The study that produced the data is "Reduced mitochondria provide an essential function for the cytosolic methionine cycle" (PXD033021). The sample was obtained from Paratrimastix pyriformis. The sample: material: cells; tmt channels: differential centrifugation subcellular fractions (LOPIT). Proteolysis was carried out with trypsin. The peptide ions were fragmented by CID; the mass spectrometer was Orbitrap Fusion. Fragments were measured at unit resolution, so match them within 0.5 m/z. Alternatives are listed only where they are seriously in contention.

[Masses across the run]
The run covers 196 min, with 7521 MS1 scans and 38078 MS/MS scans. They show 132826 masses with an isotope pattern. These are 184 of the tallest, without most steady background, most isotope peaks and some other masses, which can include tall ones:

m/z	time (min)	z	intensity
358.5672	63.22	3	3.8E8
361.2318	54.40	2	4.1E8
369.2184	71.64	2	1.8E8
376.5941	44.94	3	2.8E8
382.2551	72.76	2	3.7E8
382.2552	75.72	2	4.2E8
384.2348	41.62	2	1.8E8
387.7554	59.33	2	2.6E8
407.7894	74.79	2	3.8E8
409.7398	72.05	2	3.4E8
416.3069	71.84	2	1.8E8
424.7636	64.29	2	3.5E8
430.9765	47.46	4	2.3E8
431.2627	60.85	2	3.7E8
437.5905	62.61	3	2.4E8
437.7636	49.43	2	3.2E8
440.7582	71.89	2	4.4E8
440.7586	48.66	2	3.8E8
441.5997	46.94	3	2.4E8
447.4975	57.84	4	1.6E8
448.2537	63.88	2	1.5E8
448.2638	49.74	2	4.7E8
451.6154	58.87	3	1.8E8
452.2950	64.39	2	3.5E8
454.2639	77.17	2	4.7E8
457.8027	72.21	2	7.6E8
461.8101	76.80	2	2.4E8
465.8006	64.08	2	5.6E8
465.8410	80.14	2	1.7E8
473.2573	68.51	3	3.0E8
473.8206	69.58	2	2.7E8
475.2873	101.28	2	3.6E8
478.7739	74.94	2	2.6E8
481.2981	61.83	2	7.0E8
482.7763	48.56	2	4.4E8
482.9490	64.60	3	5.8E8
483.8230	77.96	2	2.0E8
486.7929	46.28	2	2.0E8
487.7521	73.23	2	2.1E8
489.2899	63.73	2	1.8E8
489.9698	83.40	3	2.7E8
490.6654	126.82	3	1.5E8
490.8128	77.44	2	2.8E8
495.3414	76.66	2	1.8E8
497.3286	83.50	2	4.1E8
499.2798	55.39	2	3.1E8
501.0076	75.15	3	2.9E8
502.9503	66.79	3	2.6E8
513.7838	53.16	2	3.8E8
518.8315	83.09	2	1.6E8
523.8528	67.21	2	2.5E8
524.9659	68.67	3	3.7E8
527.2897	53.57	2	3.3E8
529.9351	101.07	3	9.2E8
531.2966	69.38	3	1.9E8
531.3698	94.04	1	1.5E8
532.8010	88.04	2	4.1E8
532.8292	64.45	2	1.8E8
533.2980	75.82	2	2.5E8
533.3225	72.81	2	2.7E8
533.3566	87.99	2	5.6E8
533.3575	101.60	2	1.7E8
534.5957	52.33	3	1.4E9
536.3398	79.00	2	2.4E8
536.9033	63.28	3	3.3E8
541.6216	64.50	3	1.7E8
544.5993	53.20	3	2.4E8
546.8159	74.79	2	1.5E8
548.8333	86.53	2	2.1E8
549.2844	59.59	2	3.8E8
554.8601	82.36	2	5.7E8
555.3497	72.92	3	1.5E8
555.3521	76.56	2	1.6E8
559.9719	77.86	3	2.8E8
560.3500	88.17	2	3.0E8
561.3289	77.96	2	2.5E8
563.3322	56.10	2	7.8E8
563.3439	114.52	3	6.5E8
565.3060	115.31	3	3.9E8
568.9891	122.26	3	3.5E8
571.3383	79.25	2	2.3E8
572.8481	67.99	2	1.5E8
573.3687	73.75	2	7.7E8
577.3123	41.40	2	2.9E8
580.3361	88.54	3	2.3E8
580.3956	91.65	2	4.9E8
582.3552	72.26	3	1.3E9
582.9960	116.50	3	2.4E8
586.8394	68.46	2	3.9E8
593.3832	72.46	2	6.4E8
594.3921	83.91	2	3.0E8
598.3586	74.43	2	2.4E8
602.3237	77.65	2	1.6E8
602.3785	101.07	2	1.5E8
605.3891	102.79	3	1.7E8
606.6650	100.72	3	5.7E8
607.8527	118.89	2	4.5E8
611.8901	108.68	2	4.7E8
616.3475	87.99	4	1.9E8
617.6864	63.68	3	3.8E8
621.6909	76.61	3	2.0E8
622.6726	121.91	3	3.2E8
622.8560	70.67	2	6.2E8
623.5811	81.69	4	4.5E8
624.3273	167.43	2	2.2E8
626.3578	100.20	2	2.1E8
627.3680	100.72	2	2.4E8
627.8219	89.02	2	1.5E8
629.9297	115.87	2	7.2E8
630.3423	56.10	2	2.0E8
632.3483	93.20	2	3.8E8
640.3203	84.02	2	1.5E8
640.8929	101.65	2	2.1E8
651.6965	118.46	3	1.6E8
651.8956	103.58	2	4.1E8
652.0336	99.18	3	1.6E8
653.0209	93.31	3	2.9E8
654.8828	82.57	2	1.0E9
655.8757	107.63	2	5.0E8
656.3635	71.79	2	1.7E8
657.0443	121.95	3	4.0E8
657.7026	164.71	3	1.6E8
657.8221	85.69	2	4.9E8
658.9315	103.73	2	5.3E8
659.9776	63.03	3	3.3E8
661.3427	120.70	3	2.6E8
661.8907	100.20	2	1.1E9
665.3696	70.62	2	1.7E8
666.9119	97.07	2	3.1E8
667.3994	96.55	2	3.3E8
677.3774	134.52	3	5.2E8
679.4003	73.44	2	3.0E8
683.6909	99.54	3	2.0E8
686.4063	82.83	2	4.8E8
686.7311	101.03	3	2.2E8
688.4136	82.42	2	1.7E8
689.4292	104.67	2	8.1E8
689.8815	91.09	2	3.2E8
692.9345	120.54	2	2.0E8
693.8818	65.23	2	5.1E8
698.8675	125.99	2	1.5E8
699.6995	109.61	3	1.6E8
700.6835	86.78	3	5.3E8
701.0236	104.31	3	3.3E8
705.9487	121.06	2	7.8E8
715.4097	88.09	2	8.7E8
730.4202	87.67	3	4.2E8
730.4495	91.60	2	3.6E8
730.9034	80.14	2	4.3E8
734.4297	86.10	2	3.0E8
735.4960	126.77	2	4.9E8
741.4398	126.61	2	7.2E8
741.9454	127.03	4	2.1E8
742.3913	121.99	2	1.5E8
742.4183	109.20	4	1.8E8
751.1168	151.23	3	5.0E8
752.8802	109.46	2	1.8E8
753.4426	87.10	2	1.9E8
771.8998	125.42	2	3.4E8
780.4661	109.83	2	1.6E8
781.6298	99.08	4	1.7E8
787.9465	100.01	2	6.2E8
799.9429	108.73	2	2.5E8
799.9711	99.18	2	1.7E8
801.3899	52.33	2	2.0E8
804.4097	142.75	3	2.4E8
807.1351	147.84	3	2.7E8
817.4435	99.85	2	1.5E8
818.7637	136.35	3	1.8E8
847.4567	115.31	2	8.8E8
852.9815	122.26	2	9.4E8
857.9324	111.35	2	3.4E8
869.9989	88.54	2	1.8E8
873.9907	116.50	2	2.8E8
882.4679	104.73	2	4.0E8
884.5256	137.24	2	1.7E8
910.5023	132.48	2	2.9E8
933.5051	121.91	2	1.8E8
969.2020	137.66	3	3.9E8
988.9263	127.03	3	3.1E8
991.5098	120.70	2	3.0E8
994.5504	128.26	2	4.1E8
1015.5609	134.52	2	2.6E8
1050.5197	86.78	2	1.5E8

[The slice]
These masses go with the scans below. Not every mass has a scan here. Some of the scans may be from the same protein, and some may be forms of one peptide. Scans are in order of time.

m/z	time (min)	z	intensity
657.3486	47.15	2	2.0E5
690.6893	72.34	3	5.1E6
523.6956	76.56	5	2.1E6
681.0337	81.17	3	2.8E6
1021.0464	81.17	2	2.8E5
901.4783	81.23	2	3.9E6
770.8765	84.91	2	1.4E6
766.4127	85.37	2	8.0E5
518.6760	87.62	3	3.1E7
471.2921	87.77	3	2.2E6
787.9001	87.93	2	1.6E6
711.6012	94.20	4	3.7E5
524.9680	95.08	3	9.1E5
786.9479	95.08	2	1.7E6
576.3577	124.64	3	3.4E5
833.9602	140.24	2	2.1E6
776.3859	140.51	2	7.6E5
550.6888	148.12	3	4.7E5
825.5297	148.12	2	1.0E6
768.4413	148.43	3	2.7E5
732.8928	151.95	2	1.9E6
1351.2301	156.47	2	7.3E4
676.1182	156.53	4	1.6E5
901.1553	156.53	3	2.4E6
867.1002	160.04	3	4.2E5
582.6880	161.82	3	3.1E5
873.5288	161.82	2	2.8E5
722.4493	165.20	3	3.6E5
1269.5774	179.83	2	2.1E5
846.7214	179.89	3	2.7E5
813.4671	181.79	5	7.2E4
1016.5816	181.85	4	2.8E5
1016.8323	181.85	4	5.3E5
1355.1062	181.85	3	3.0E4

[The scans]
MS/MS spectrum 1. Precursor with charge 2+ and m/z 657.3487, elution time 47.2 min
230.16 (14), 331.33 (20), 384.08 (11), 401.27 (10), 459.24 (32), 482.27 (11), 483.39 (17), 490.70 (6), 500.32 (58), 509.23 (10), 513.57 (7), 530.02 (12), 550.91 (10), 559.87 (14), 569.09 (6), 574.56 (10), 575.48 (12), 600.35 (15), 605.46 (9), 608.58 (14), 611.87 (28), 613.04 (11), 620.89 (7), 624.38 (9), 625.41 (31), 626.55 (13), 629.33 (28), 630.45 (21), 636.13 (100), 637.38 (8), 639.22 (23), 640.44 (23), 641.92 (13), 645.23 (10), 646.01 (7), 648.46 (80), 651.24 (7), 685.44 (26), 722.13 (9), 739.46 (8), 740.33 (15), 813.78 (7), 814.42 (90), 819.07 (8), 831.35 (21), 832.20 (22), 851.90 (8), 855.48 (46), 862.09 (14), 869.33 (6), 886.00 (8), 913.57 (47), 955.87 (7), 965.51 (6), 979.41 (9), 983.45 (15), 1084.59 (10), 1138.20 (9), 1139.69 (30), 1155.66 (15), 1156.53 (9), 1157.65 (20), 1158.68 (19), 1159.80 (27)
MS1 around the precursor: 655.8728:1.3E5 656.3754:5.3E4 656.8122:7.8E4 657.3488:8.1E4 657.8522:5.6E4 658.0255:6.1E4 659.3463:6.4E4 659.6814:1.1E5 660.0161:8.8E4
Ranking:
- (tmt)-TQPEEVPER (almost certain)
From: Ubiquitin-conjugating enzyme E2 W (PAPYR_50, A0ABQ8UUR0)
Fragment ions:
331.33,b1
401.27,y3
459.24,b2
483.39,y8-H2O^2+ or y4-NH3
500.32,y4
629.33,y5
648.46,precursor-H2O^2+
685.44,b4
814.42,b5
855.48,y7
913.57,b6
965.51,y8-H2O
983.45,y8
1139.69,b8

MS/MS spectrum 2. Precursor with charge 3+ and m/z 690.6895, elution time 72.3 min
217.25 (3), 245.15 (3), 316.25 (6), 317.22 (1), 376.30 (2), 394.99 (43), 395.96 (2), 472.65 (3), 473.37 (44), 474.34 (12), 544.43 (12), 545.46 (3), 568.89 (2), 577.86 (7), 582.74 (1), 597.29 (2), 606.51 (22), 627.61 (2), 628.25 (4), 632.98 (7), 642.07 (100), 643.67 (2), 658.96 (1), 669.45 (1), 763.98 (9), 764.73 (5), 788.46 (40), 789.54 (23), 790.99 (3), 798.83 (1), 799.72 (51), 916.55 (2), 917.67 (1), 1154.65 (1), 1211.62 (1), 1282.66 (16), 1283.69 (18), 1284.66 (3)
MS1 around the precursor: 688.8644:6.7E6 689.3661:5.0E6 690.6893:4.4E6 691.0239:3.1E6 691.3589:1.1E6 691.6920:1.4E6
Ranking:
- (tmt)-HTPDEDTEGAPFAPK(tmt) (highly likely)
From: Adenylate kinase 7 (PAPYR_3531, A0ABQ8UMS1)
Fragment ions:
376.30,y1
394.99,y5^2+
473.37,y2
474.34,y2 iso1
544.43,y3
545.46,y3 iso1
568.89,b8-H2O^2+
577.86,b8^2+
606.51,b9^2+
632.98,b10-H2O^2+
642.07,b10^2+
763.98,b12^2+
788.46,y5
789.54,y5 iso1
799.72,b13^2+
916.55,y7
917.67,y7 iso1
1211.62,b9
1282.66,b10

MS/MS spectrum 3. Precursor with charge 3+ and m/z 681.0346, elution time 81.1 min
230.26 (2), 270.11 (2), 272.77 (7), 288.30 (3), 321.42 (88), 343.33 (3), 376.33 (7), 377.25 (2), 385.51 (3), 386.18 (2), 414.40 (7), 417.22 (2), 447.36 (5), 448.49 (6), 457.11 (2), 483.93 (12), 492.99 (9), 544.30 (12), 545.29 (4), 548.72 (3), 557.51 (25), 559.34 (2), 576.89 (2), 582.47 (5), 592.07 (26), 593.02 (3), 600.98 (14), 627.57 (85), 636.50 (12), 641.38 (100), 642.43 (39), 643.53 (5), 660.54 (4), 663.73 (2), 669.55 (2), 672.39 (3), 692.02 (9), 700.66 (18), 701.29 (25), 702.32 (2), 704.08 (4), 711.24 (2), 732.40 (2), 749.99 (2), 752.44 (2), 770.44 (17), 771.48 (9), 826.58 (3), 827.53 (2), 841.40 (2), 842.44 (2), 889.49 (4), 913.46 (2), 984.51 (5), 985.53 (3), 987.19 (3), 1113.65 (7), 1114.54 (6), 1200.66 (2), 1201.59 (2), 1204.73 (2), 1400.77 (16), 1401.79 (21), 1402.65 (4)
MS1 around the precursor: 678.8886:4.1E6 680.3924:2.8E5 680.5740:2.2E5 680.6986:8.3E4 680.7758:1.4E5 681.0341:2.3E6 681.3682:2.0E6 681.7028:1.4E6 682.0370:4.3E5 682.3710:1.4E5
Ranking:
- (tmt)-IAPAEDSAESAEPPAK(tmt) (almost certain)
From: Adenylate kinase 7 (PAPYR_3531, A0ABQ8UMS1)
Fragment ions:
272.77,y3^2+
321.42,y4^2+
343.33,b1
376.33,y1
377.25,y1 iso1
414.40,b2
447.36,y2
483.93,b8-H2O^2+
492.99,b8^2+
544.30,y3
545.29,y3 iso1
557.51,b9^2+
582.47,b4
592.07,b10-H2O^2+
600.98,b10^2+
627.57,b11-H2O^2+
636.50,b11^2+
641.38,y4
642.43,y4 iso1
692.02,b12-H2O^2+
701.29,b12^2+
752.44,y5-H2O
770.44,y5
771.48,y5 iso1
826.58,b6
827.53,b6 iso1
913.46,b7
984.51,b8
985.53,b8 iso1
1113.65,b9
1114.54,b9 iso1
1200.66,b10
1201.59,b10 iso1
1400.77,b12

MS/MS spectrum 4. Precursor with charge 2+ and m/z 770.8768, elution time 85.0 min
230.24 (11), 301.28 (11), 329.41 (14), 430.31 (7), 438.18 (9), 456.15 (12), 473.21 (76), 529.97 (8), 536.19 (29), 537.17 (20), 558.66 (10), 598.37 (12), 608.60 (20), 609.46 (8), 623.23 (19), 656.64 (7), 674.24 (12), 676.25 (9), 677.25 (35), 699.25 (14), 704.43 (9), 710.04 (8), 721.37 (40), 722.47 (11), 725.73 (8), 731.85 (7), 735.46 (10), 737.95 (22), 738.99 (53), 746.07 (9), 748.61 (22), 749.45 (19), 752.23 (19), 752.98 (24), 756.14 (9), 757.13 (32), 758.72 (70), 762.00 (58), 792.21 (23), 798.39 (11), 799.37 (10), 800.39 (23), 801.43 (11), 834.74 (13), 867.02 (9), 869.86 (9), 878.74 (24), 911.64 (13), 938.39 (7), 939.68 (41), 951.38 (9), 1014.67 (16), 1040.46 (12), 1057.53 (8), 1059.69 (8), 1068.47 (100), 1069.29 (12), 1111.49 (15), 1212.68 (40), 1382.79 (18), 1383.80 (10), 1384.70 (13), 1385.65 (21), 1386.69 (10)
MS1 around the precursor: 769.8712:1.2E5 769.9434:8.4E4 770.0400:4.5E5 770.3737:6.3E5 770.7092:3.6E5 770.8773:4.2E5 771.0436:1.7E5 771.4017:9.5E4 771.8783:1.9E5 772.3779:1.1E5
Ranking:
- (tmt)-VTC(cam)MAFEPNSR (almost certain)
From: Intraflagellar transport protein (PAPYR_2273, A0ABQ8URT2)
Fragment ions:
301.28,a1
329.41,b1
430.31,b2
456.15,y4-NH3
473.21,y4
721.37,b4
722.47,b4 iso1
762.00,precursor-H2O^2+
792.21,b5
939.68,b6
951.38,y8
1068.47,b7
1069.29,b7 iso1
1111.49,y9
1212.68,y10

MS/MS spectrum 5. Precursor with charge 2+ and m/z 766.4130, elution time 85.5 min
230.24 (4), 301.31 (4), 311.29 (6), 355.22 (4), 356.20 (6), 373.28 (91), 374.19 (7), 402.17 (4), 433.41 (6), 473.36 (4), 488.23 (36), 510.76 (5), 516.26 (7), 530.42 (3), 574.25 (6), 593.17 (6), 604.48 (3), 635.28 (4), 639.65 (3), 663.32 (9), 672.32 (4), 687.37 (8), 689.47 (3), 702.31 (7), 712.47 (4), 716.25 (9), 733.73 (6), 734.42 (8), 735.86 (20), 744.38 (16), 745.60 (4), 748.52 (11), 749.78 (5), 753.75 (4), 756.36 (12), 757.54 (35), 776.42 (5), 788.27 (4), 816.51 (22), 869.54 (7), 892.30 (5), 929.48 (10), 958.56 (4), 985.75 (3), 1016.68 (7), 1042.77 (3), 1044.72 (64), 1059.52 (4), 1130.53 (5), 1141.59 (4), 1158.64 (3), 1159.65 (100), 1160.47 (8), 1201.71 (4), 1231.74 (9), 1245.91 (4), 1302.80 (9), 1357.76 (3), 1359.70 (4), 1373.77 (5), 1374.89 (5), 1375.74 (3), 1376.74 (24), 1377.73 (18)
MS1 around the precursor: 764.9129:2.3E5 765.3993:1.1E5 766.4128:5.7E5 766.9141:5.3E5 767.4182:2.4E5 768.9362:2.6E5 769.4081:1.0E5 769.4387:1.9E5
Ranking:
- (tmt)-ATATLEIDDPTR (almost certain)
From: RING finger protein (PAPYR_6009, A0ABQ8UGF1)
Fragment ions:
301.31,b1
355.22,y3-H2O
356.20,y3-NH3
373.28,y3
402.17,b2
473.36,b3
488.23,y4
530.42,y9^2+
574.25,b4
687.37,b5
716.25,y6
757.54,precursor-H2O^2+
816.51,b6
929.48,b7
958.56,y8
1016.68,a8
1044.72,b8
1059.52,y9
1130.53,y10
1141.59,b9-H2O
1159.65,b9
1160.47,b9 iso1
1231.74,y11
1357.76,b11

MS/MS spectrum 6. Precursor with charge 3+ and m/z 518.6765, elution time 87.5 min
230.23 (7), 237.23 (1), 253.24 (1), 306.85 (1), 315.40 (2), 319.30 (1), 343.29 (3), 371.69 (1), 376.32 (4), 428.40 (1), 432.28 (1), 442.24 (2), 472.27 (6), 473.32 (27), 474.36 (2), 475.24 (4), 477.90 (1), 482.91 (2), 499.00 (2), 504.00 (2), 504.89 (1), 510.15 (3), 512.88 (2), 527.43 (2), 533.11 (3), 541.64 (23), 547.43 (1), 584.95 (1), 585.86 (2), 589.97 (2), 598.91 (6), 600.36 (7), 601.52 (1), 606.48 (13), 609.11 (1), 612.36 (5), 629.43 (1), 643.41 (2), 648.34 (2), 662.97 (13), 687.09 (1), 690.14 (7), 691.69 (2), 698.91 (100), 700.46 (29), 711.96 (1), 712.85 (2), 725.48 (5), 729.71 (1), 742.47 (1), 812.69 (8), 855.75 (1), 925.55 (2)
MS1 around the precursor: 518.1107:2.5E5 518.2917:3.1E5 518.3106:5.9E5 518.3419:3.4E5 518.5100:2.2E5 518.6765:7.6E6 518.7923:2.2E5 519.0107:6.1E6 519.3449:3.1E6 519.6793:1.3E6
Ranking:
- (tmt)-IEQVIIRPK(tmt) (almost certain)
From: Niemann-Pick type protein 1B (PAPYR_1949, A0ABQ8UVJ2)
Fragment ions:
343.29,b1
376.32,y1
472.27,b2
473.32,y2
474.36,y2 iso1
541.64,b7^2+
589.97,b8^2+
600.36,b3
601.52,b3 iso1
606.48,y8^2+
612.36,y3-NH3
725.48,y4-NH3
812.69,b5
925.55,b6

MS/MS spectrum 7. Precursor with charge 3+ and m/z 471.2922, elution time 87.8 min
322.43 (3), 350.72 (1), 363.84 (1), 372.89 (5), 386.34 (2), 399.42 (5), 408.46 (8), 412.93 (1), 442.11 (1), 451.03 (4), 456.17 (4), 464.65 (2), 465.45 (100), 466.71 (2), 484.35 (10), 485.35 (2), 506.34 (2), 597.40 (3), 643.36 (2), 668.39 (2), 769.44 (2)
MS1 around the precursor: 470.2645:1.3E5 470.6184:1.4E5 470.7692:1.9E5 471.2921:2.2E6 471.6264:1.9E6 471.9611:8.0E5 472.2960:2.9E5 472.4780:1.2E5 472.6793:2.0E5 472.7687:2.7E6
Ranking:
- (tmt)-YIHTAIPLVR (almost certain)
From: Rho-GAP domain-containing protein (PAPYR_6934, A0ABQ8UE87)
Fragment ions:
372.89,b4^2+
399.42,b5-H2O^2+
408.46,b5^2+
465.45,precursor-H2O^3+
484.35,y4
485.35,y4 iso1
506.34,b2
597.40,y5
643.36,b3
668.39,y6
769.44,y7

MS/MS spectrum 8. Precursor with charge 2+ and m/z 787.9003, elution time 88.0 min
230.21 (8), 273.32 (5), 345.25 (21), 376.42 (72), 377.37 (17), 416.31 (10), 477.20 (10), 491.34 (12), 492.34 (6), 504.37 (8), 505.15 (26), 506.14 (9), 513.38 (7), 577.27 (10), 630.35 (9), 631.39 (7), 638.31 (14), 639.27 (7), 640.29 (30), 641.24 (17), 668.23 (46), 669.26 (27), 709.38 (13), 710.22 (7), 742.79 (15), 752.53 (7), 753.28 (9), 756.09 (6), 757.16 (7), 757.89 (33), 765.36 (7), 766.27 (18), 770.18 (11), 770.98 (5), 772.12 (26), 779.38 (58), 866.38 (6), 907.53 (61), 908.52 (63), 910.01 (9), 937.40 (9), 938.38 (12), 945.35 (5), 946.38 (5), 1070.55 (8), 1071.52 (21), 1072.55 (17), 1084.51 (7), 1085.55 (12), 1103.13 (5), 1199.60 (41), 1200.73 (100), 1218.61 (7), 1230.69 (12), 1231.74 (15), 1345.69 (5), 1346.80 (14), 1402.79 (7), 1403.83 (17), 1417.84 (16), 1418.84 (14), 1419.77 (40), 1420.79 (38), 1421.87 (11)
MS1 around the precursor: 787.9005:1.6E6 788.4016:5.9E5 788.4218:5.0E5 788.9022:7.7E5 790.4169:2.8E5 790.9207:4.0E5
Ranking:
- (tmt)-DC(cam)YPTAFDK(tmt) (almost certain)
From: Uncharacterized protein (PAPYR_7754, A0ABQ8UJF6)
Fragment ions:
345.25,b1
376.42,y1
377.37,y1 iso1
477.20,a2
491.34,y2
505.15,b2
506.14,b2 iso1
638.31,y3
639.27,y3 iso1
640.29,a3
668.23,b3
709.38,y4
710.22,y4 iso1
765.36,b4
779.38,precursor-H2O^2+
866.38,b5
907.53,y6
937.40,b6
1070.55,y7
1084.51,b7
1199.60,b8
1230.69,y8

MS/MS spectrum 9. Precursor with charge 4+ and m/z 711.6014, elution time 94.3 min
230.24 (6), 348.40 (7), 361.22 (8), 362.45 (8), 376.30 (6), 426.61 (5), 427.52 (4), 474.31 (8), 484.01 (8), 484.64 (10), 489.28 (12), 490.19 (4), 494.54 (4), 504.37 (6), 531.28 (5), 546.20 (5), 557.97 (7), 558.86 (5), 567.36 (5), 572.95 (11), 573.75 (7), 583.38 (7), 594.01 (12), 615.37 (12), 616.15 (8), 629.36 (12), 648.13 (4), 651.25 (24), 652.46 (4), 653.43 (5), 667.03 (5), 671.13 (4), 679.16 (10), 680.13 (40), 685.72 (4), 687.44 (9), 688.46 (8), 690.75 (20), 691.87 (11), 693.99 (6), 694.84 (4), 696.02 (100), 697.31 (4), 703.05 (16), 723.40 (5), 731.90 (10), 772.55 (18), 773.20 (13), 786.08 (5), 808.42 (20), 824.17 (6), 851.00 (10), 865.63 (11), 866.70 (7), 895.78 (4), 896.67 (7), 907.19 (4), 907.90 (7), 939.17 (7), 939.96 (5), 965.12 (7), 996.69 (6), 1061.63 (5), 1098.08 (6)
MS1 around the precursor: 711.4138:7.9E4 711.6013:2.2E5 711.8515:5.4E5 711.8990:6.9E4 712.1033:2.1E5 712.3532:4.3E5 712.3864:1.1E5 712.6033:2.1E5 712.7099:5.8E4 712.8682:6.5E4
Ranking:
- (tmt)-C(cam)VPHEDM(ox)DAWGRPPPAMFQK(tmt) (almost certain)
From: Niemann-Pick type protein 1B (PAPYR_1949, A0ABQ8UVJ2)
Fragment ions:
376.30,y1
484.64,b6^2+
489.28,b2
490.19,b2 iso1
504.37,y2
572.95,y8^2+
615.37,b8^2+
679.16,y10^2+
723.40,b4
731.90,b17^3+
772.55,y11^2+ or b11^2+
808.42,y12^2+
865.63,y13^2+

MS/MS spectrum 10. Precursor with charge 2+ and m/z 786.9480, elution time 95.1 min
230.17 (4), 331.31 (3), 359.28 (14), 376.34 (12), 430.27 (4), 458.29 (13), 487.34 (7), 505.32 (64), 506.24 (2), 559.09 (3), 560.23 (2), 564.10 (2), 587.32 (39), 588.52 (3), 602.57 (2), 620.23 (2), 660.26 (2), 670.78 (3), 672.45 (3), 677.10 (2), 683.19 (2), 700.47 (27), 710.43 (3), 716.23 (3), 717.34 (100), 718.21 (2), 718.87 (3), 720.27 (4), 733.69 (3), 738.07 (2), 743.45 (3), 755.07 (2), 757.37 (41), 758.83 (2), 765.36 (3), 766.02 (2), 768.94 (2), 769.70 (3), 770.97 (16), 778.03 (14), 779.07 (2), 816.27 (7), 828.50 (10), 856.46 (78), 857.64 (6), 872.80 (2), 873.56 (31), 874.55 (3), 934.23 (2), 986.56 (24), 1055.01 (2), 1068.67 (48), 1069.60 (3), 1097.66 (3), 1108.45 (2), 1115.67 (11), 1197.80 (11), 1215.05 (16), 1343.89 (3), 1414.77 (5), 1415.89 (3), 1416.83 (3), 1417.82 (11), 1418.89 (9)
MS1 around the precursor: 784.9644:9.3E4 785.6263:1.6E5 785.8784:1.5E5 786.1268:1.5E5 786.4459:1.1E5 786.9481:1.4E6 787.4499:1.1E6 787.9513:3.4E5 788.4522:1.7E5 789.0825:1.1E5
Ranking:
- (tmt)-EVELGVPDEK(tmt) (almost certain)
From: Ribosome biogenesis ATPase RIX7 (PAPYR_3578, A0ABQ8US64)
Fragment ions:
331.31,a1
359.28,b1
376.34,y1
430.27,a2
458.29,b2
487.34,y2-H2O
505.32,y2
506.24,y2 iso1
587.32,b3
588.52,b3 iso1
672.45,a4
700.47,b4
717.34,y4
718.21,y4 iso1
757.37,b5
778.03,precursor-H2O^2+
828.50,a6
856.46,b6
857.64,b6 iso1
873.56,y6
874.55,y6 iso1
986.56,y7
1068.67,b8
1069.60,b8 iso1
1097.66,y8-H2O
1115.67,y8
1197.80,b9

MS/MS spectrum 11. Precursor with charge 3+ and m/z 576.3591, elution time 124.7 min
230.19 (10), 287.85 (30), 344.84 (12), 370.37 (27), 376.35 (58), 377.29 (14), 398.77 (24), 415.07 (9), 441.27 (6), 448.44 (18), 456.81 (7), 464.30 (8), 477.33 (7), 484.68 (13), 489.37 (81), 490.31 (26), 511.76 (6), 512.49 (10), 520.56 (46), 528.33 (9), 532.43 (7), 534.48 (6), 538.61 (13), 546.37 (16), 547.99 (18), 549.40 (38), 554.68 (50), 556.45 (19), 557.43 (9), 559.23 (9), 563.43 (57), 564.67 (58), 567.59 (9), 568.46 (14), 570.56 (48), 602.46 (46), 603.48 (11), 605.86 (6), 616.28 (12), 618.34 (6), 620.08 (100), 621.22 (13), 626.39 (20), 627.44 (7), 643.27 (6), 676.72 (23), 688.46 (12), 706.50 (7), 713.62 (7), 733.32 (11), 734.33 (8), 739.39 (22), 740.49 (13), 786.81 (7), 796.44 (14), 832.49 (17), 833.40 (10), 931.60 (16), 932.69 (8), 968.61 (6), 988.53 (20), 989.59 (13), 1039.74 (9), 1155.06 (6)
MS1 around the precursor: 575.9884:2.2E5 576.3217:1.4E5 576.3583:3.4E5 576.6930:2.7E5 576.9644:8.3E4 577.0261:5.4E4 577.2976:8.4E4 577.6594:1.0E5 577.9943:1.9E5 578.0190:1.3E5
Ranking:
- (tmt)-AGFDLVVGHLIK(tmt) (almost certain)
From: HECT-type E3 ubiquitin transferase (PAPYR_6785, A0ABQ8ULL0)
Fragment ions:
370.37,y4^2+ or y8^3+
376.35,y1
377.29,y1 iso1
398.77,y5^2+
448.44,y6^2+
477.33,a3
489.37,y2
490.31,y2 iso1
554.68,y8^2+
563.43,b9^2+
570.56,precursor-H2O^3+
602.46,y3
603.48,y3 iso1
620.08,b10^2+
676.72,b11^2+ or y10-H2O^2+
733.32,b5
739.39,y4
740.49,y4 iso1
796.44,y5
832.49,b6
833.40,b6 iso1
931.60,b7
932.69,b7 iso1
988.53,b8
989.59,b8 iso1

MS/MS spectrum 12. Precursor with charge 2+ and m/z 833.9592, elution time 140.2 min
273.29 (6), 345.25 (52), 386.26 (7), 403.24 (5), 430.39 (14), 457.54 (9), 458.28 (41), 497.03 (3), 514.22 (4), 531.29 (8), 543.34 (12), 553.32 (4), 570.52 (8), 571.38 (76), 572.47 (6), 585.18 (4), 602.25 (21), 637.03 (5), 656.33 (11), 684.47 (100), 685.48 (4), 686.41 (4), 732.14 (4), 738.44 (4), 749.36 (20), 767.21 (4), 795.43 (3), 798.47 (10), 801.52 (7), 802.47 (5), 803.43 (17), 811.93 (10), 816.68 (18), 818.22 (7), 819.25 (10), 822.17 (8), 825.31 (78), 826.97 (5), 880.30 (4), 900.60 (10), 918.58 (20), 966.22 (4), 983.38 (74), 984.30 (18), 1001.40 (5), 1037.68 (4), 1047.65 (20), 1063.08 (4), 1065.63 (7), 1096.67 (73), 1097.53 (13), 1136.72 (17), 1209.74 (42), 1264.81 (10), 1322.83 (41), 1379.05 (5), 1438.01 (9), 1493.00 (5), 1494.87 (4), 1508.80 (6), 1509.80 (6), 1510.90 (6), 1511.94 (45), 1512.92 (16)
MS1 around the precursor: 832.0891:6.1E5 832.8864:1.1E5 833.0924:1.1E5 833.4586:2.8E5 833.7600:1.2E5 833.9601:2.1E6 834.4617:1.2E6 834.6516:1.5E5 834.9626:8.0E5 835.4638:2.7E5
Ranking: no reliable match

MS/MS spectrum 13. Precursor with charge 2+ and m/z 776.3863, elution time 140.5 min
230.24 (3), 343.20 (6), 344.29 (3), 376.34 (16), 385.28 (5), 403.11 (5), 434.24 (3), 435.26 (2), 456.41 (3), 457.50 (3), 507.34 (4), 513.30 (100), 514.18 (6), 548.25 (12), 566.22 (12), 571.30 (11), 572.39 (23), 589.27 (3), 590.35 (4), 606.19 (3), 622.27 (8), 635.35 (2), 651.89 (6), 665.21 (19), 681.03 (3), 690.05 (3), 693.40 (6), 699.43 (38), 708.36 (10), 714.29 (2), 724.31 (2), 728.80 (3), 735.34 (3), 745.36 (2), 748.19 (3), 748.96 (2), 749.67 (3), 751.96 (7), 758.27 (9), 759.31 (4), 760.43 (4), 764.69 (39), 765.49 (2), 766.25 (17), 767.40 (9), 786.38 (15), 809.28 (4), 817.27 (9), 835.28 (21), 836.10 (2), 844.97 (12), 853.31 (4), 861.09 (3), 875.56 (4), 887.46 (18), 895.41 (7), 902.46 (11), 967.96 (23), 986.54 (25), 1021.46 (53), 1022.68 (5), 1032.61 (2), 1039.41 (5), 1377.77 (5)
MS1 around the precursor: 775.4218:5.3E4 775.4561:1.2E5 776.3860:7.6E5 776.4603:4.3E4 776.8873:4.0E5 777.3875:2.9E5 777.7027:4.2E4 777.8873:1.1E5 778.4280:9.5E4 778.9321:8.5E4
Ranking:
- (ac)-MQTYVTSWPQIR (almost certain)
From: Intraflagellar transport protein (PAPYR_2273, A0ABQ8URT2)
Fragment ions:
403.11,b3
513.30,y4
514.18,y4 iso1
548.25,b4-H2O
566.22,b4
665.21,b5
690.05,y11^2+
699.43,y5
766.25,b6
786.38,y6
835.28,b7-H2O
836.10,b7-H2O iso1
853.31,b7
887.46,y7
986.54,y8
1021.46,b8-H2O
1039.41,b8
1377.77,b11

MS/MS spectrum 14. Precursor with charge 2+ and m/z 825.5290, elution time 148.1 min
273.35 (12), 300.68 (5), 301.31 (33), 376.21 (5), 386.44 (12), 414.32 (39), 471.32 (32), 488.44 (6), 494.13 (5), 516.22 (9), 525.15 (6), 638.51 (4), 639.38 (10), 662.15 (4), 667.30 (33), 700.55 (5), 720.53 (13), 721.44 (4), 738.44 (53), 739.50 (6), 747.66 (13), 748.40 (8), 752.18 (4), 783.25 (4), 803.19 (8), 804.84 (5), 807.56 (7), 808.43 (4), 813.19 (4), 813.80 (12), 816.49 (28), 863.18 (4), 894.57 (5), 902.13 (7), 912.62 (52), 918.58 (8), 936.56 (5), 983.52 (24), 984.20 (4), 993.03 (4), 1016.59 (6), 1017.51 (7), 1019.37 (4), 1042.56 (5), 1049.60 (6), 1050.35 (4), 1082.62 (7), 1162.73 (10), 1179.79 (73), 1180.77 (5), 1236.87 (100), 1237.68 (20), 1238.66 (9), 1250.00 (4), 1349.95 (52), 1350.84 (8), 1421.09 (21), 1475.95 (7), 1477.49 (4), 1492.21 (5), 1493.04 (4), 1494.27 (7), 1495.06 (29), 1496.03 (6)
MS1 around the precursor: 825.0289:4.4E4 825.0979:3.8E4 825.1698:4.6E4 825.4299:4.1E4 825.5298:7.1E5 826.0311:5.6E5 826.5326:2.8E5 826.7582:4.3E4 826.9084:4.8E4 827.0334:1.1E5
Ranking:
- (tmt)-AIGPVAPTLLSIIR (almost certain)
From: Cleavage polyadenylation specificity factor (PAPYR_6886, A0ABQ8UEC4)
Fragment ions:
273.35,a1
301.31,b1
386.44,a2
414.32,b2
471.32,b3
488.44,y4
639.38,a5
667.30,b5
720.53,b6-H2O
721.44,b6-H2O iso1
738.44,b6
739.50,b6 iso1
807.56,a7
816.49,precursor-H2O^2+
894.57,y8-H2O
912.62,y8
918.58,b8-H2O
936.56,b8
983.52,y9
1049.60,b9
1082.62,y10
1162.73,b10
1179.79,y11
1180.77,y11 iso1
1236.87,y12
1237.68,y12 iso1
1250.00,b11
1349.95,y13
1350.84,y13 iso1
1475.95,b13

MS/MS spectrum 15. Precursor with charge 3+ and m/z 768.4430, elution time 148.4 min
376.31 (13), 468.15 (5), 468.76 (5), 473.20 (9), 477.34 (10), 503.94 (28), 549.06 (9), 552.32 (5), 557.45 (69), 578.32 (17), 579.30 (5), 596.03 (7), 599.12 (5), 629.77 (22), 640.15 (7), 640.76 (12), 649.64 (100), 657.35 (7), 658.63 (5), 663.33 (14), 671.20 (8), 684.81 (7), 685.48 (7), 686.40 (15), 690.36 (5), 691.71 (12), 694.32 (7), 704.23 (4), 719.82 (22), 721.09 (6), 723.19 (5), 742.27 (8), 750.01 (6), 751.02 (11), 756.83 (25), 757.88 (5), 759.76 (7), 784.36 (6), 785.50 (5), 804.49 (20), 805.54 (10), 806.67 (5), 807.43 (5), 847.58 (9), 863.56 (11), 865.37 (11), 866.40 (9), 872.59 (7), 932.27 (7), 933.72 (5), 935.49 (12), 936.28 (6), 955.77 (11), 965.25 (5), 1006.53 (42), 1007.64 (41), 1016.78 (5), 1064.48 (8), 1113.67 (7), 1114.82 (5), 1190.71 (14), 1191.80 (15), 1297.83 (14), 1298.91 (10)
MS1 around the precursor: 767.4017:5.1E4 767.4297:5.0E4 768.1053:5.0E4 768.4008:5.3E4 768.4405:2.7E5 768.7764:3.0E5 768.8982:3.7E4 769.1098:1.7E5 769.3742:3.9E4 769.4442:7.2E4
Ranking:
- (tmt)-IQSVFMAPSPPDLLTTK(tmt) (almost certain)
From: Uncharacterized protein (PAPYR_7754, A0ABQ8UJF6)
Fragment ions:
376.31,y1
477.34,y2
503.94,b7^2+
552.32,b8^2+
557.45,y8^2+
578.32,y3
579.30,y3 iso1
596.03,b9^2+
649.64,y10^2+
657.35,b4
691.71,y4
804.49,y5 or b5
863.56,b14^2+
935.49,b6
955.77,b16-H2O^2+
1006.53,b7
1016.78,y7
1113.67,y8
1114.82,y8 iso1
1190.71,b9
1297.83,y10
1298.91,y10 iso1

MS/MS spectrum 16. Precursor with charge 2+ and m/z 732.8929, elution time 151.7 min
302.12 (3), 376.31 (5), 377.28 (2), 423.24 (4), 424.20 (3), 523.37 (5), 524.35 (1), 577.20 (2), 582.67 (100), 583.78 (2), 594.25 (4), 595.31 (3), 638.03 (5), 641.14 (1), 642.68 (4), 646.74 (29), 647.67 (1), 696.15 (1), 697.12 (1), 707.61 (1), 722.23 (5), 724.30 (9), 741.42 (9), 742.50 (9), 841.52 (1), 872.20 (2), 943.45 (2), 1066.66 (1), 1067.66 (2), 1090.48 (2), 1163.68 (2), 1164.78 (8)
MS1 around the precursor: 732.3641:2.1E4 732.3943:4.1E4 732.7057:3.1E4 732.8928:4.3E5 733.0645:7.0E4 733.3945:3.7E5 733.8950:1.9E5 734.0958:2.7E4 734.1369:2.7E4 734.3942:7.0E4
Ranking:
- (ac)-MQPPEVFAFK(tmt) (almost certain)
From: PRA1 family protein (PAPYR_5390, A0ABQ8UI05)
Fragment ions:
302.12,b2
376.31,y1
523.37,y2
524.35,y2 iso1
582.67,y8^2+
594.25,y3
646.74,y9^2+
724.30,b6
741.42,y4

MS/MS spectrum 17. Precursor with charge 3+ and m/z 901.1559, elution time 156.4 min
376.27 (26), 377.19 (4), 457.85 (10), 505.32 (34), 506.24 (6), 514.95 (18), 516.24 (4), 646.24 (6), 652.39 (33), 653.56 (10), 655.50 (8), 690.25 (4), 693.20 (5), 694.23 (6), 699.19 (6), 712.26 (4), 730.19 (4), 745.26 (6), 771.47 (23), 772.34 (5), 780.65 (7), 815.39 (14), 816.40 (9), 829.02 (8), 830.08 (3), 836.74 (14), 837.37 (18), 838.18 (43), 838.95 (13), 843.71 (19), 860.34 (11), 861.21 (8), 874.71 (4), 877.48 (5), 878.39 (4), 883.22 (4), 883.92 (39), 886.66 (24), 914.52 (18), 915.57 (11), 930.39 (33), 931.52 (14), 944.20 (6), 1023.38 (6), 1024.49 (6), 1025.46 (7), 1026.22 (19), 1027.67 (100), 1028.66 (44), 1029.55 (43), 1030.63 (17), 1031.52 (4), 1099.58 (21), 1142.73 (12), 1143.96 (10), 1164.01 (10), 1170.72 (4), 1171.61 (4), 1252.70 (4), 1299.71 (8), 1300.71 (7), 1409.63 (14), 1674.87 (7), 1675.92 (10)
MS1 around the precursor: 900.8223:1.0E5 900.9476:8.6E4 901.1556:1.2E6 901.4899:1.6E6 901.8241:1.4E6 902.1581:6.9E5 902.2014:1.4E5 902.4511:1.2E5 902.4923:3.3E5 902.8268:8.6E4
Ranking:
- (tmt)-GLDQSIALPQGSYIVDYFEK(tmt) (almost certain)
From: Niemann-Pick type protein 1B (PAPYR_1949, A0ABQ8UVJ2)
Fragment ions:
376.27,y1
377.19,y1 iso1
457.85,b7^2+
505.32,y2
506.24,y2 iso1
652.39,y3
653.56,y3 iso1
655.50,b11^2+
699.19,b12^2+
712.26,b5-H2O
771.47,b13-H2O^2+
815.39,y4
816.40,y4 iso1
837.37,b14^2+
838.18,y12^2+
843.71,b6
877.48,b15-H2O^2+
886.66,b15^2+
914.52,b7
915.57,b7 iso1
930.39,y5
931.52,y5 iso1
944.20,b16^2+
1025.46,b17^2+
1027.67,b8
1028.66,b8 iso1
1142.73,y7
1164.01,b19^2+
1252.70,b10
1674.87,y12

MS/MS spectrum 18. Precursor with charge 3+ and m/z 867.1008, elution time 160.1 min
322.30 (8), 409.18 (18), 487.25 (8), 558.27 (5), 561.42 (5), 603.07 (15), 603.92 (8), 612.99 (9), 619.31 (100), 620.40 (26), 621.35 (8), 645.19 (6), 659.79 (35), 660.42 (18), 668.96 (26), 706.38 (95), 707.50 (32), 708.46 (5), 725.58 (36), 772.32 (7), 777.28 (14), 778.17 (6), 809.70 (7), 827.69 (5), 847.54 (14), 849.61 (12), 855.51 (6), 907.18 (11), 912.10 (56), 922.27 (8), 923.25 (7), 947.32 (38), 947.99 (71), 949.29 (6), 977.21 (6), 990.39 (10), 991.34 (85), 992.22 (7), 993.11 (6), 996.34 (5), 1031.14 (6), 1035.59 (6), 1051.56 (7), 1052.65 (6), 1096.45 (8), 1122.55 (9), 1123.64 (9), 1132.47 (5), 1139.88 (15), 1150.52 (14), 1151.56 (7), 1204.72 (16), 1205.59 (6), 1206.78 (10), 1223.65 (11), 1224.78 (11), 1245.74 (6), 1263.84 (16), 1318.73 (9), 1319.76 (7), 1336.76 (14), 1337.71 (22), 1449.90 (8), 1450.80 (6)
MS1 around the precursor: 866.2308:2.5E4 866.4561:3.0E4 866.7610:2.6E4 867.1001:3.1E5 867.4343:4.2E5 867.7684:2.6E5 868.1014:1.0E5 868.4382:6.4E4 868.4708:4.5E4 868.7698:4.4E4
Ranking:
- (tmt)-MMESTLEATILDEEASPLSFR (almost certain)
From: protein-serine/threonine phosphatase (PAPYR_7188, A0ABQ8UDQ0)
Fragment ions:
322.30,y2
409.18,y3
619.31,y5
620.40,y5 iso1
659.79,b10-H2O^2+
668.96,b10^2+
706.38,y6
707.50,y6 iso1
725.58,b11^2+
777.28,y7
778.17,y7 iso1
847.54,b13^2+
912.10,b14^2+
947.32,b15^2+
990.39,y18^2+
991.34,b16^2+
1035.59,y9
1051.56,b7
1052.65,b7 iso1
1122.55,b8
1132.47,y10-H2O
1139.88,b19^2+
1150.52,y10
1151.56,y10 iso1
1223.65,b9
1318.73,b10-H2O
1319.76,b10-H2O iso1
1336.76,b10

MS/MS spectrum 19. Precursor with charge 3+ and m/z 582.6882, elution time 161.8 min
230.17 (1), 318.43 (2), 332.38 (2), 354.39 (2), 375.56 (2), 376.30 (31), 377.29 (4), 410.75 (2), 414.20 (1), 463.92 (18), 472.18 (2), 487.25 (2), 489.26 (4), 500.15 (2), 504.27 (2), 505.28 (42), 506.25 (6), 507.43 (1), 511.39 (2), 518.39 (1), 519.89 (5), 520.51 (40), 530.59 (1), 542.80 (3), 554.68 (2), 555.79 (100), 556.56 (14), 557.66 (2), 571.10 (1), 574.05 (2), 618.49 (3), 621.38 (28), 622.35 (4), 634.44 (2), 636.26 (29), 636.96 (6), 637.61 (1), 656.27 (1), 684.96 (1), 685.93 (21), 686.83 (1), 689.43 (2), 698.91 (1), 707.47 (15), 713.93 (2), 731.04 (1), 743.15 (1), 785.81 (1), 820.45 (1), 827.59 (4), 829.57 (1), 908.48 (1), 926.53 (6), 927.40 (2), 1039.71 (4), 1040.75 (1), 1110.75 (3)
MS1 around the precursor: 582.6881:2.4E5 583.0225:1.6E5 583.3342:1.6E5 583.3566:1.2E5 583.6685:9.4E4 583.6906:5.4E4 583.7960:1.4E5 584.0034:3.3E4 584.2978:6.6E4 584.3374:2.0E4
Ranking:
- (tmt)-ELLLEVLAMEK(tmt) (almost certain)
From: Niemann-Pick type protein 1B (PAPYR_1949, A0ABQ8UVJ2)
Fragment ions:
376.30,y1
377.29,y1 iso1
463.92,b6^2+
472.18,b2
487.25,y2-H2O
505.28,y2
506.25,y2 iso1
520.51,b7^2+
555.79,b8^2+
618.49,y3-H2O
621.38,b9^2+
636.26,y3
707.47,y4
827.59,b5
926.53,b6
927.40,b6 iso1
1039.71,b7
1040.75,b7 iso1
1110.75,b8

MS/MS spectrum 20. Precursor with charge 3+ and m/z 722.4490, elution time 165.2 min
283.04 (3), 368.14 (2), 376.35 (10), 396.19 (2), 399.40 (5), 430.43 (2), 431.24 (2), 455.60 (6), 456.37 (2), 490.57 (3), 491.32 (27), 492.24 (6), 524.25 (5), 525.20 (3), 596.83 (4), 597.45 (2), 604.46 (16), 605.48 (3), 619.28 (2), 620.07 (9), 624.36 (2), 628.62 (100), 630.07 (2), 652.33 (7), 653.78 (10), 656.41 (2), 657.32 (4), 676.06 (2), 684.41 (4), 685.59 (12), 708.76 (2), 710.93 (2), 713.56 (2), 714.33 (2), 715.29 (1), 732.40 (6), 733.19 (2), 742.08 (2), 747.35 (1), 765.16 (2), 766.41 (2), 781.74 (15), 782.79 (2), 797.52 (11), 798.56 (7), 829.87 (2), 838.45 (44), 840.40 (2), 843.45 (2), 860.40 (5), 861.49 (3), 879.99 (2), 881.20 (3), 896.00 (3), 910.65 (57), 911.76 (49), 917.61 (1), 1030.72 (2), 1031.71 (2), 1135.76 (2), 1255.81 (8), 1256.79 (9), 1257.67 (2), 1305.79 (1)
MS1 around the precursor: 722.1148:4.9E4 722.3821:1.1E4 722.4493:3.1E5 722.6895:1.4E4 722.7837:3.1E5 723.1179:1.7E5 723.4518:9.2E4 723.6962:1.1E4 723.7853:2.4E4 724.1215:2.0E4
Ranking:
- (tmt)-LLEVLIPQGLQQLDK(tmt) (almost certain)
From: Uncharacterized protein (PAPYR_9712, A0ABQ8UDE7)
Fragment ions:
376.35,y1
491.32,y2
492.24,y2 iso1
596.83,b9^2+
604.46,y3
605.48,y3 iso1
628.62,y9^2+
653.78,b10^2+
684.41,b4
732.40,y4
781.74,b12^2+
797.52,b5
798.56,b5 iso1
838.45,b13^2+
860.40,y5
861.49,y5 iso1
910.65,b6
1135.76,b8
1255.81,y9

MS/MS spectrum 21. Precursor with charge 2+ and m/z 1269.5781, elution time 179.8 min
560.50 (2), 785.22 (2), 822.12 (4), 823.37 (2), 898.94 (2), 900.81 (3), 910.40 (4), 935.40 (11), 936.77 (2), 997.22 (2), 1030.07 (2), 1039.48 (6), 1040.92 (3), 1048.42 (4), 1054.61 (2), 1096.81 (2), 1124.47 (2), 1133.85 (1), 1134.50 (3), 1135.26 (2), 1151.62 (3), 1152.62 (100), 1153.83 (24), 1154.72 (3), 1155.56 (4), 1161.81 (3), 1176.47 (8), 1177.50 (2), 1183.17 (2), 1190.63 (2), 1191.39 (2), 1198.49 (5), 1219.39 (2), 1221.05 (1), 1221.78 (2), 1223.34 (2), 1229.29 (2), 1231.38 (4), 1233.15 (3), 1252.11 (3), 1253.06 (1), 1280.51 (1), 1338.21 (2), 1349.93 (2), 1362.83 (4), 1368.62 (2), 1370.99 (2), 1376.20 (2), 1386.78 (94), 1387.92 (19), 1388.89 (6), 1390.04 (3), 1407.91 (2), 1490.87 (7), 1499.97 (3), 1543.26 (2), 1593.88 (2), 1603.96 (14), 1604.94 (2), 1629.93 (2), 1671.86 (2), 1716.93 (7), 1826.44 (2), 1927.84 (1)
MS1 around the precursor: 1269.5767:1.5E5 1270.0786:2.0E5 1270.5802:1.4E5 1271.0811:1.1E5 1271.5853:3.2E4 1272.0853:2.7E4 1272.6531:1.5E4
Ranking:
- (tmt)-TDFDSDEIPLQILDDDVDDE (highly likely)
From: Uncharacterized protein (PAPYR_7754, A0ABQ8UJF6)
Fragment ions:
822.12,y7
910.40,b6
935.40,y8
1039.48,b7
1048.42,y9
1134.50,b8-H2O
1152.62,b8
1176.47,y10
1177.50,y10 iso1
1221.78,a9
1362.83,b10
1368.62,y12-H2O
1386.78,y12
1387.92,y12 iso1
1490.87,b11
1603.96,b12
1604.94,b12 iso1
1716.93,b13

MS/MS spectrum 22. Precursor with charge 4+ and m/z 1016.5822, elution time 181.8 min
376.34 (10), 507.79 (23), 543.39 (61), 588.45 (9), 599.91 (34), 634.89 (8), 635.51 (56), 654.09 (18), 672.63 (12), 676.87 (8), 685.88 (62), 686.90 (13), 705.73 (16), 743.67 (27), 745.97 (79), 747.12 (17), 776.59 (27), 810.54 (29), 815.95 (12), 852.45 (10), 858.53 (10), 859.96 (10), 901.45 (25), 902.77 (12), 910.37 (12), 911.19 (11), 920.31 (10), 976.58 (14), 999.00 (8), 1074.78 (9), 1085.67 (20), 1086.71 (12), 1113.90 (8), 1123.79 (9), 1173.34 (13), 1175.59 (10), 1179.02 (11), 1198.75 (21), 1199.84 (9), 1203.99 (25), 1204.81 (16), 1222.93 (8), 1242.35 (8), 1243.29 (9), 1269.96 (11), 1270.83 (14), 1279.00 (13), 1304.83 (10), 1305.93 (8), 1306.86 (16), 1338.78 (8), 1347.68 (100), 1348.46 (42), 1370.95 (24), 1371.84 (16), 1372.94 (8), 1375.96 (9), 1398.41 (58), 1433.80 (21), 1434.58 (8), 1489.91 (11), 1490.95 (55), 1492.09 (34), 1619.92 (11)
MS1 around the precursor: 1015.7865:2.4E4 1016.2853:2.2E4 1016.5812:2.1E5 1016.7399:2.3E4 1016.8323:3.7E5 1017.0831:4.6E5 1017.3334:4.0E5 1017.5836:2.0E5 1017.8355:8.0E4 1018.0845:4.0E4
Ranking:
- (tmt)-DAATVVDLAIATPLQEPVVLVVEPSPYTQTQIVK(tmt) (highly likely)
From: Adenylate kinase 7 (PAPYR_3531, A0ABQ8UMS1)
Fragment ions:
376.34,y1
543.39,b9^2+
588.45,y3
599.91,b10^2+
635.51,b11^2+
654.09,y9^2+
685.88,b12^2+
745.97,y11^2+
810.54,y12^2+
901.45,b7
1085.67,b9
1086.71,b9 iso1
1113.90,y18^2+
1123.79,b20^2+
1173.34,b21^2+
1198.75,b10
1199.84,b10 iso1
1222.93,b22^2+
1242.35,y20^2+
1306.86,y9
1347.68,y22^2+
1433.80,y24^2+
1489.91,y25^2+
1490.95,y11
1492.09,y11 iso1
1619.92,y12

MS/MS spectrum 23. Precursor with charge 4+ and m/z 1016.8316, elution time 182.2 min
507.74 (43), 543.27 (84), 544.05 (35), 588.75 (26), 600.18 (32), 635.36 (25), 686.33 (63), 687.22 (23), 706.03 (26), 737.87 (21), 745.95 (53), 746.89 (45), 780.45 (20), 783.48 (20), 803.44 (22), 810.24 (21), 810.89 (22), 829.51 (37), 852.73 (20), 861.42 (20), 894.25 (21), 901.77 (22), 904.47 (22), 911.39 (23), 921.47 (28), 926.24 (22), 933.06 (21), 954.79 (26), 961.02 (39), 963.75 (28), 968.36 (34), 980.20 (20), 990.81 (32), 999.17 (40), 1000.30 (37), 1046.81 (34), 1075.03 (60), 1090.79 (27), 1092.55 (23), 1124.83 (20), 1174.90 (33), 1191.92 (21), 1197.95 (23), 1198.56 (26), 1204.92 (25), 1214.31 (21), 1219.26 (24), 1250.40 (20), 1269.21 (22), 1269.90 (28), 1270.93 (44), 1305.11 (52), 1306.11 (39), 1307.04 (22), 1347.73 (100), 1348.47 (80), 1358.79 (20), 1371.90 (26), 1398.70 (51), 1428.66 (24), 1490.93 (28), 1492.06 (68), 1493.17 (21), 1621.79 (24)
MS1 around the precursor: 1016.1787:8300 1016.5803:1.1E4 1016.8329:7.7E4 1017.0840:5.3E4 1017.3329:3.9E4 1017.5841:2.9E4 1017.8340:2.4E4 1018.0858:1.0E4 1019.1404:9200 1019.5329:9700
Ranking:
- (tmt)-DAATVVDLAIATPLQEPVVLVVEPSPYTQTQIVK(tmt) with an M+1 precursor (highly likely)
From: Adenylate kinase 7 (PAPYR_3531, A0ABQ8UMS1)
Fragment ions:
588.75,y3
810.89,y12^2+
901.77,b7
968.36,b17^2+
1046.81,y7
1191.92,y8-H2O
1269.90,b11
1347.73,y22^2+
1490.93,y11

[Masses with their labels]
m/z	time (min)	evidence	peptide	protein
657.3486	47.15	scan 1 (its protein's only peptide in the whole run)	(tmt)-TQPEEVPER	Ubiquitin-conjugating enzyme E2 W (A0ABQ8UUR0) (rests on one peptide)
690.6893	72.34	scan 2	(tmt)-HTPDEDTEGAPFAPK(tmt)	Adenylate kinase 7 (A0ABQ8UMS1)
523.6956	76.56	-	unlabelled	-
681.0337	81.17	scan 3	(tmt)-IAPAEDSAESAEPPAK(tmt)	Adenylate kinase 7 (A0ABQ8UMS1)
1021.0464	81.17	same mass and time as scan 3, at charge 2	(tmt)-IAPAEDSAESAEPPAK(tmt)	Adenylate kinase 7 (A0ABQ8UMS1)
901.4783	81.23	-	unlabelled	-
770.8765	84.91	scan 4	(tmt)-VTC(cam)MAFEPNSR	Intraflagellar transport protein (A0ABQ8URT2)
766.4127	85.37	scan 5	(tmt)-ATATLEIDDPTR	RING finger protein (A0ABQ8UGF1)
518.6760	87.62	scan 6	(tmt)-IEQVIIRPK(tmt)	Niemann-Pick type protein 1B (A0ABQ8UVJ2)
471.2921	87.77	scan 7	(tmt)-YIHTAIPLVR	Rho-GAP domain-containing protein (A0ABQ8UE87)
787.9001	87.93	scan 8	(tmt)-DC(cam)YPTAFDK(tmt)	Uncharacterized protein (A0ABQ8UJF6)
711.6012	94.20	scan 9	(tmt)-C(cam)VPHEDM(ox)DAWGRPPPAMFQK(tmt)	Niemann-Pick type protein 1B (A0ABQ8UVJ2)
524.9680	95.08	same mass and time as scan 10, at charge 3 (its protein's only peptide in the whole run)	(tmt)-EVELGVPDEK(tmt)	Ribosome biogenesis ATPase RIX7 (A0ABQ8US64) (rests on one peptide)
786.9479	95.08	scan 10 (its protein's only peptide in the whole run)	(tmt)-EVELGVPDEK(tmt)	Ribosome biogenesis ATPase RIX7 (A0ABQ8US64) (rests on one peptide)
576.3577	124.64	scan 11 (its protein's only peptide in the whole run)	(tmt)-AGFDLVVGHLIK(tmt)	HECT-type E3 ubiquitin transferase (A0ABQ8ULL0) (rests on one peptide)
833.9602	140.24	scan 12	unlabelled	-
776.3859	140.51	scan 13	(ac)-MQTYVTSWPQIR	Intraflagellar transport protein (A0ABQ8URT2)
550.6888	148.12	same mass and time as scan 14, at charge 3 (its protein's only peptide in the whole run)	(tmt)-AIGPVAPTLLSIIR	Cleavage polyadenylation specificity factor (A0ABQ8UEC4) (rests on one peptide)
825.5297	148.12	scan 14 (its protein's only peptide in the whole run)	(tmt)-AIGPVAPTLLSIIR	Cleavage polyadenylation specificity factor (A0ABQ8UEC4) (rests on one peptide)
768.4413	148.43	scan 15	(tmt)-IQSVFMAPSPPDLLTTK(tmt)	Uncharacterized protein (A0ABQ8UJF6)
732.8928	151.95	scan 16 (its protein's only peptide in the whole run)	(ac)-MQPPEVFAFK(tmt)	PRA1 family protein (A0ABQ8UI05) (rests on one peptide)
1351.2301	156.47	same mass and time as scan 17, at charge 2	(tmt)-GLDQSIALPQGSYIVDYFEK(tmt)	Niemann-Pick type protein 1B (A0ABQ8UVJ2)
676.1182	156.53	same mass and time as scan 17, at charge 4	(tmt)-GLDQSIALPQGSYIVDYFEK(tmt)	Niemann-Pick type protein 1B (A0ABQ8UVJ2)
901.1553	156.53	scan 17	(tmt)-GLDQSIALPQGSYIVDYFEK(tmt)	Niemann-Pick type protein 1B (A0ABQ8UVJ2)
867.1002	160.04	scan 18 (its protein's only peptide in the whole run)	(tmt)-MMESTLEATILDEEASPLSFR	protein-serine/threonine phosphatase (A0ABQ8UDQ0) (rests on one peptide)
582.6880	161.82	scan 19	(tmt)-ELLLEVLAMEK(tmt)	Niemann-Pick type protein 1B (A0ABQ8UVJ2)
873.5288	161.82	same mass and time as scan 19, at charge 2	(tmt)-ELLLEVLAMEK(tmt)	Niemann-Pick type protein 1B (A0ABQ8UVJ2)
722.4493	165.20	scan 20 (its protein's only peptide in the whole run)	(tmt)-LLEVLIPQGLQQLDK(tmt)	Uncharacterized protein (A0ABQ8UDE7) (rests on one peptide)
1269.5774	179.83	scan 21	(tmt)-TDFDSDEIPLQILDDDVDDE	Uncharacterized protein (A0ABQ8UJF6)
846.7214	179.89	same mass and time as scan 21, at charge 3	(tmt)-TDFDSDEIPLQILDDDVDDE	Uncharacterized protein (A0ABQ8UJF6)
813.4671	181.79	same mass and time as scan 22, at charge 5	(tmt)-DAATVVDLAIATPLQEPVVLVVEPSPYTQTQIVK(tmt)	Adenylate kinase 7 (A0ABQ8UMS1)
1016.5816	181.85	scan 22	(tmt)-DAATVVDLAIATPLQEPVVLVVEPSPYTQTQIVK(tmt)	Adenylate kinase 7 (A0ABQ8UMS1)
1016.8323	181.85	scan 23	(tmt)-DAATVVDLAIATPLQEPVVLVVEPSPYTQTQIVK(tmt) with an M+1 precursor	Adenylate kinase 7 (A0ABQ8UMS1)
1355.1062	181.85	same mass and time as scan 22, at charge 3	(tmt)-DAATVVDLAIATPLQEPVVLVVEPSPYTQTQIVK(tmt)	Adenylate kinase 7 (A0ABQ8UMS1)

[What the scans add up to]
- Scans 2, 3, 22 and 23: 3 peptides of Adenylate kinase 7 (PAPYR_3531, A0ABQ8UMS1). These scans cover residues 210-243, 387-402 and 653-667 of its 667 residues.
- Scans 4 and 13: 2 peptides of Intraflagellar transport protein (PAPYR_2273, A0ABQ8URT2). These scans cover residues 1-12 and 302-312 of its 343 residues.
- Scans 6, 9, 17 and 19: 4 peptides of Niemann-Pick type protein 1B (PAPYR_1949, A0ABQ8UVJ2). These scans cover residues 392-400, 409-419, 877-896 and 1000-1019 of its 1317 residues.
- Scans 8, 15 and 21: 3 peptides of Uncharacterized protein (PAPYR_7754, A0ABQ8UJF6). These scans cover residues 190-215 and 628-647 of its 647 residues.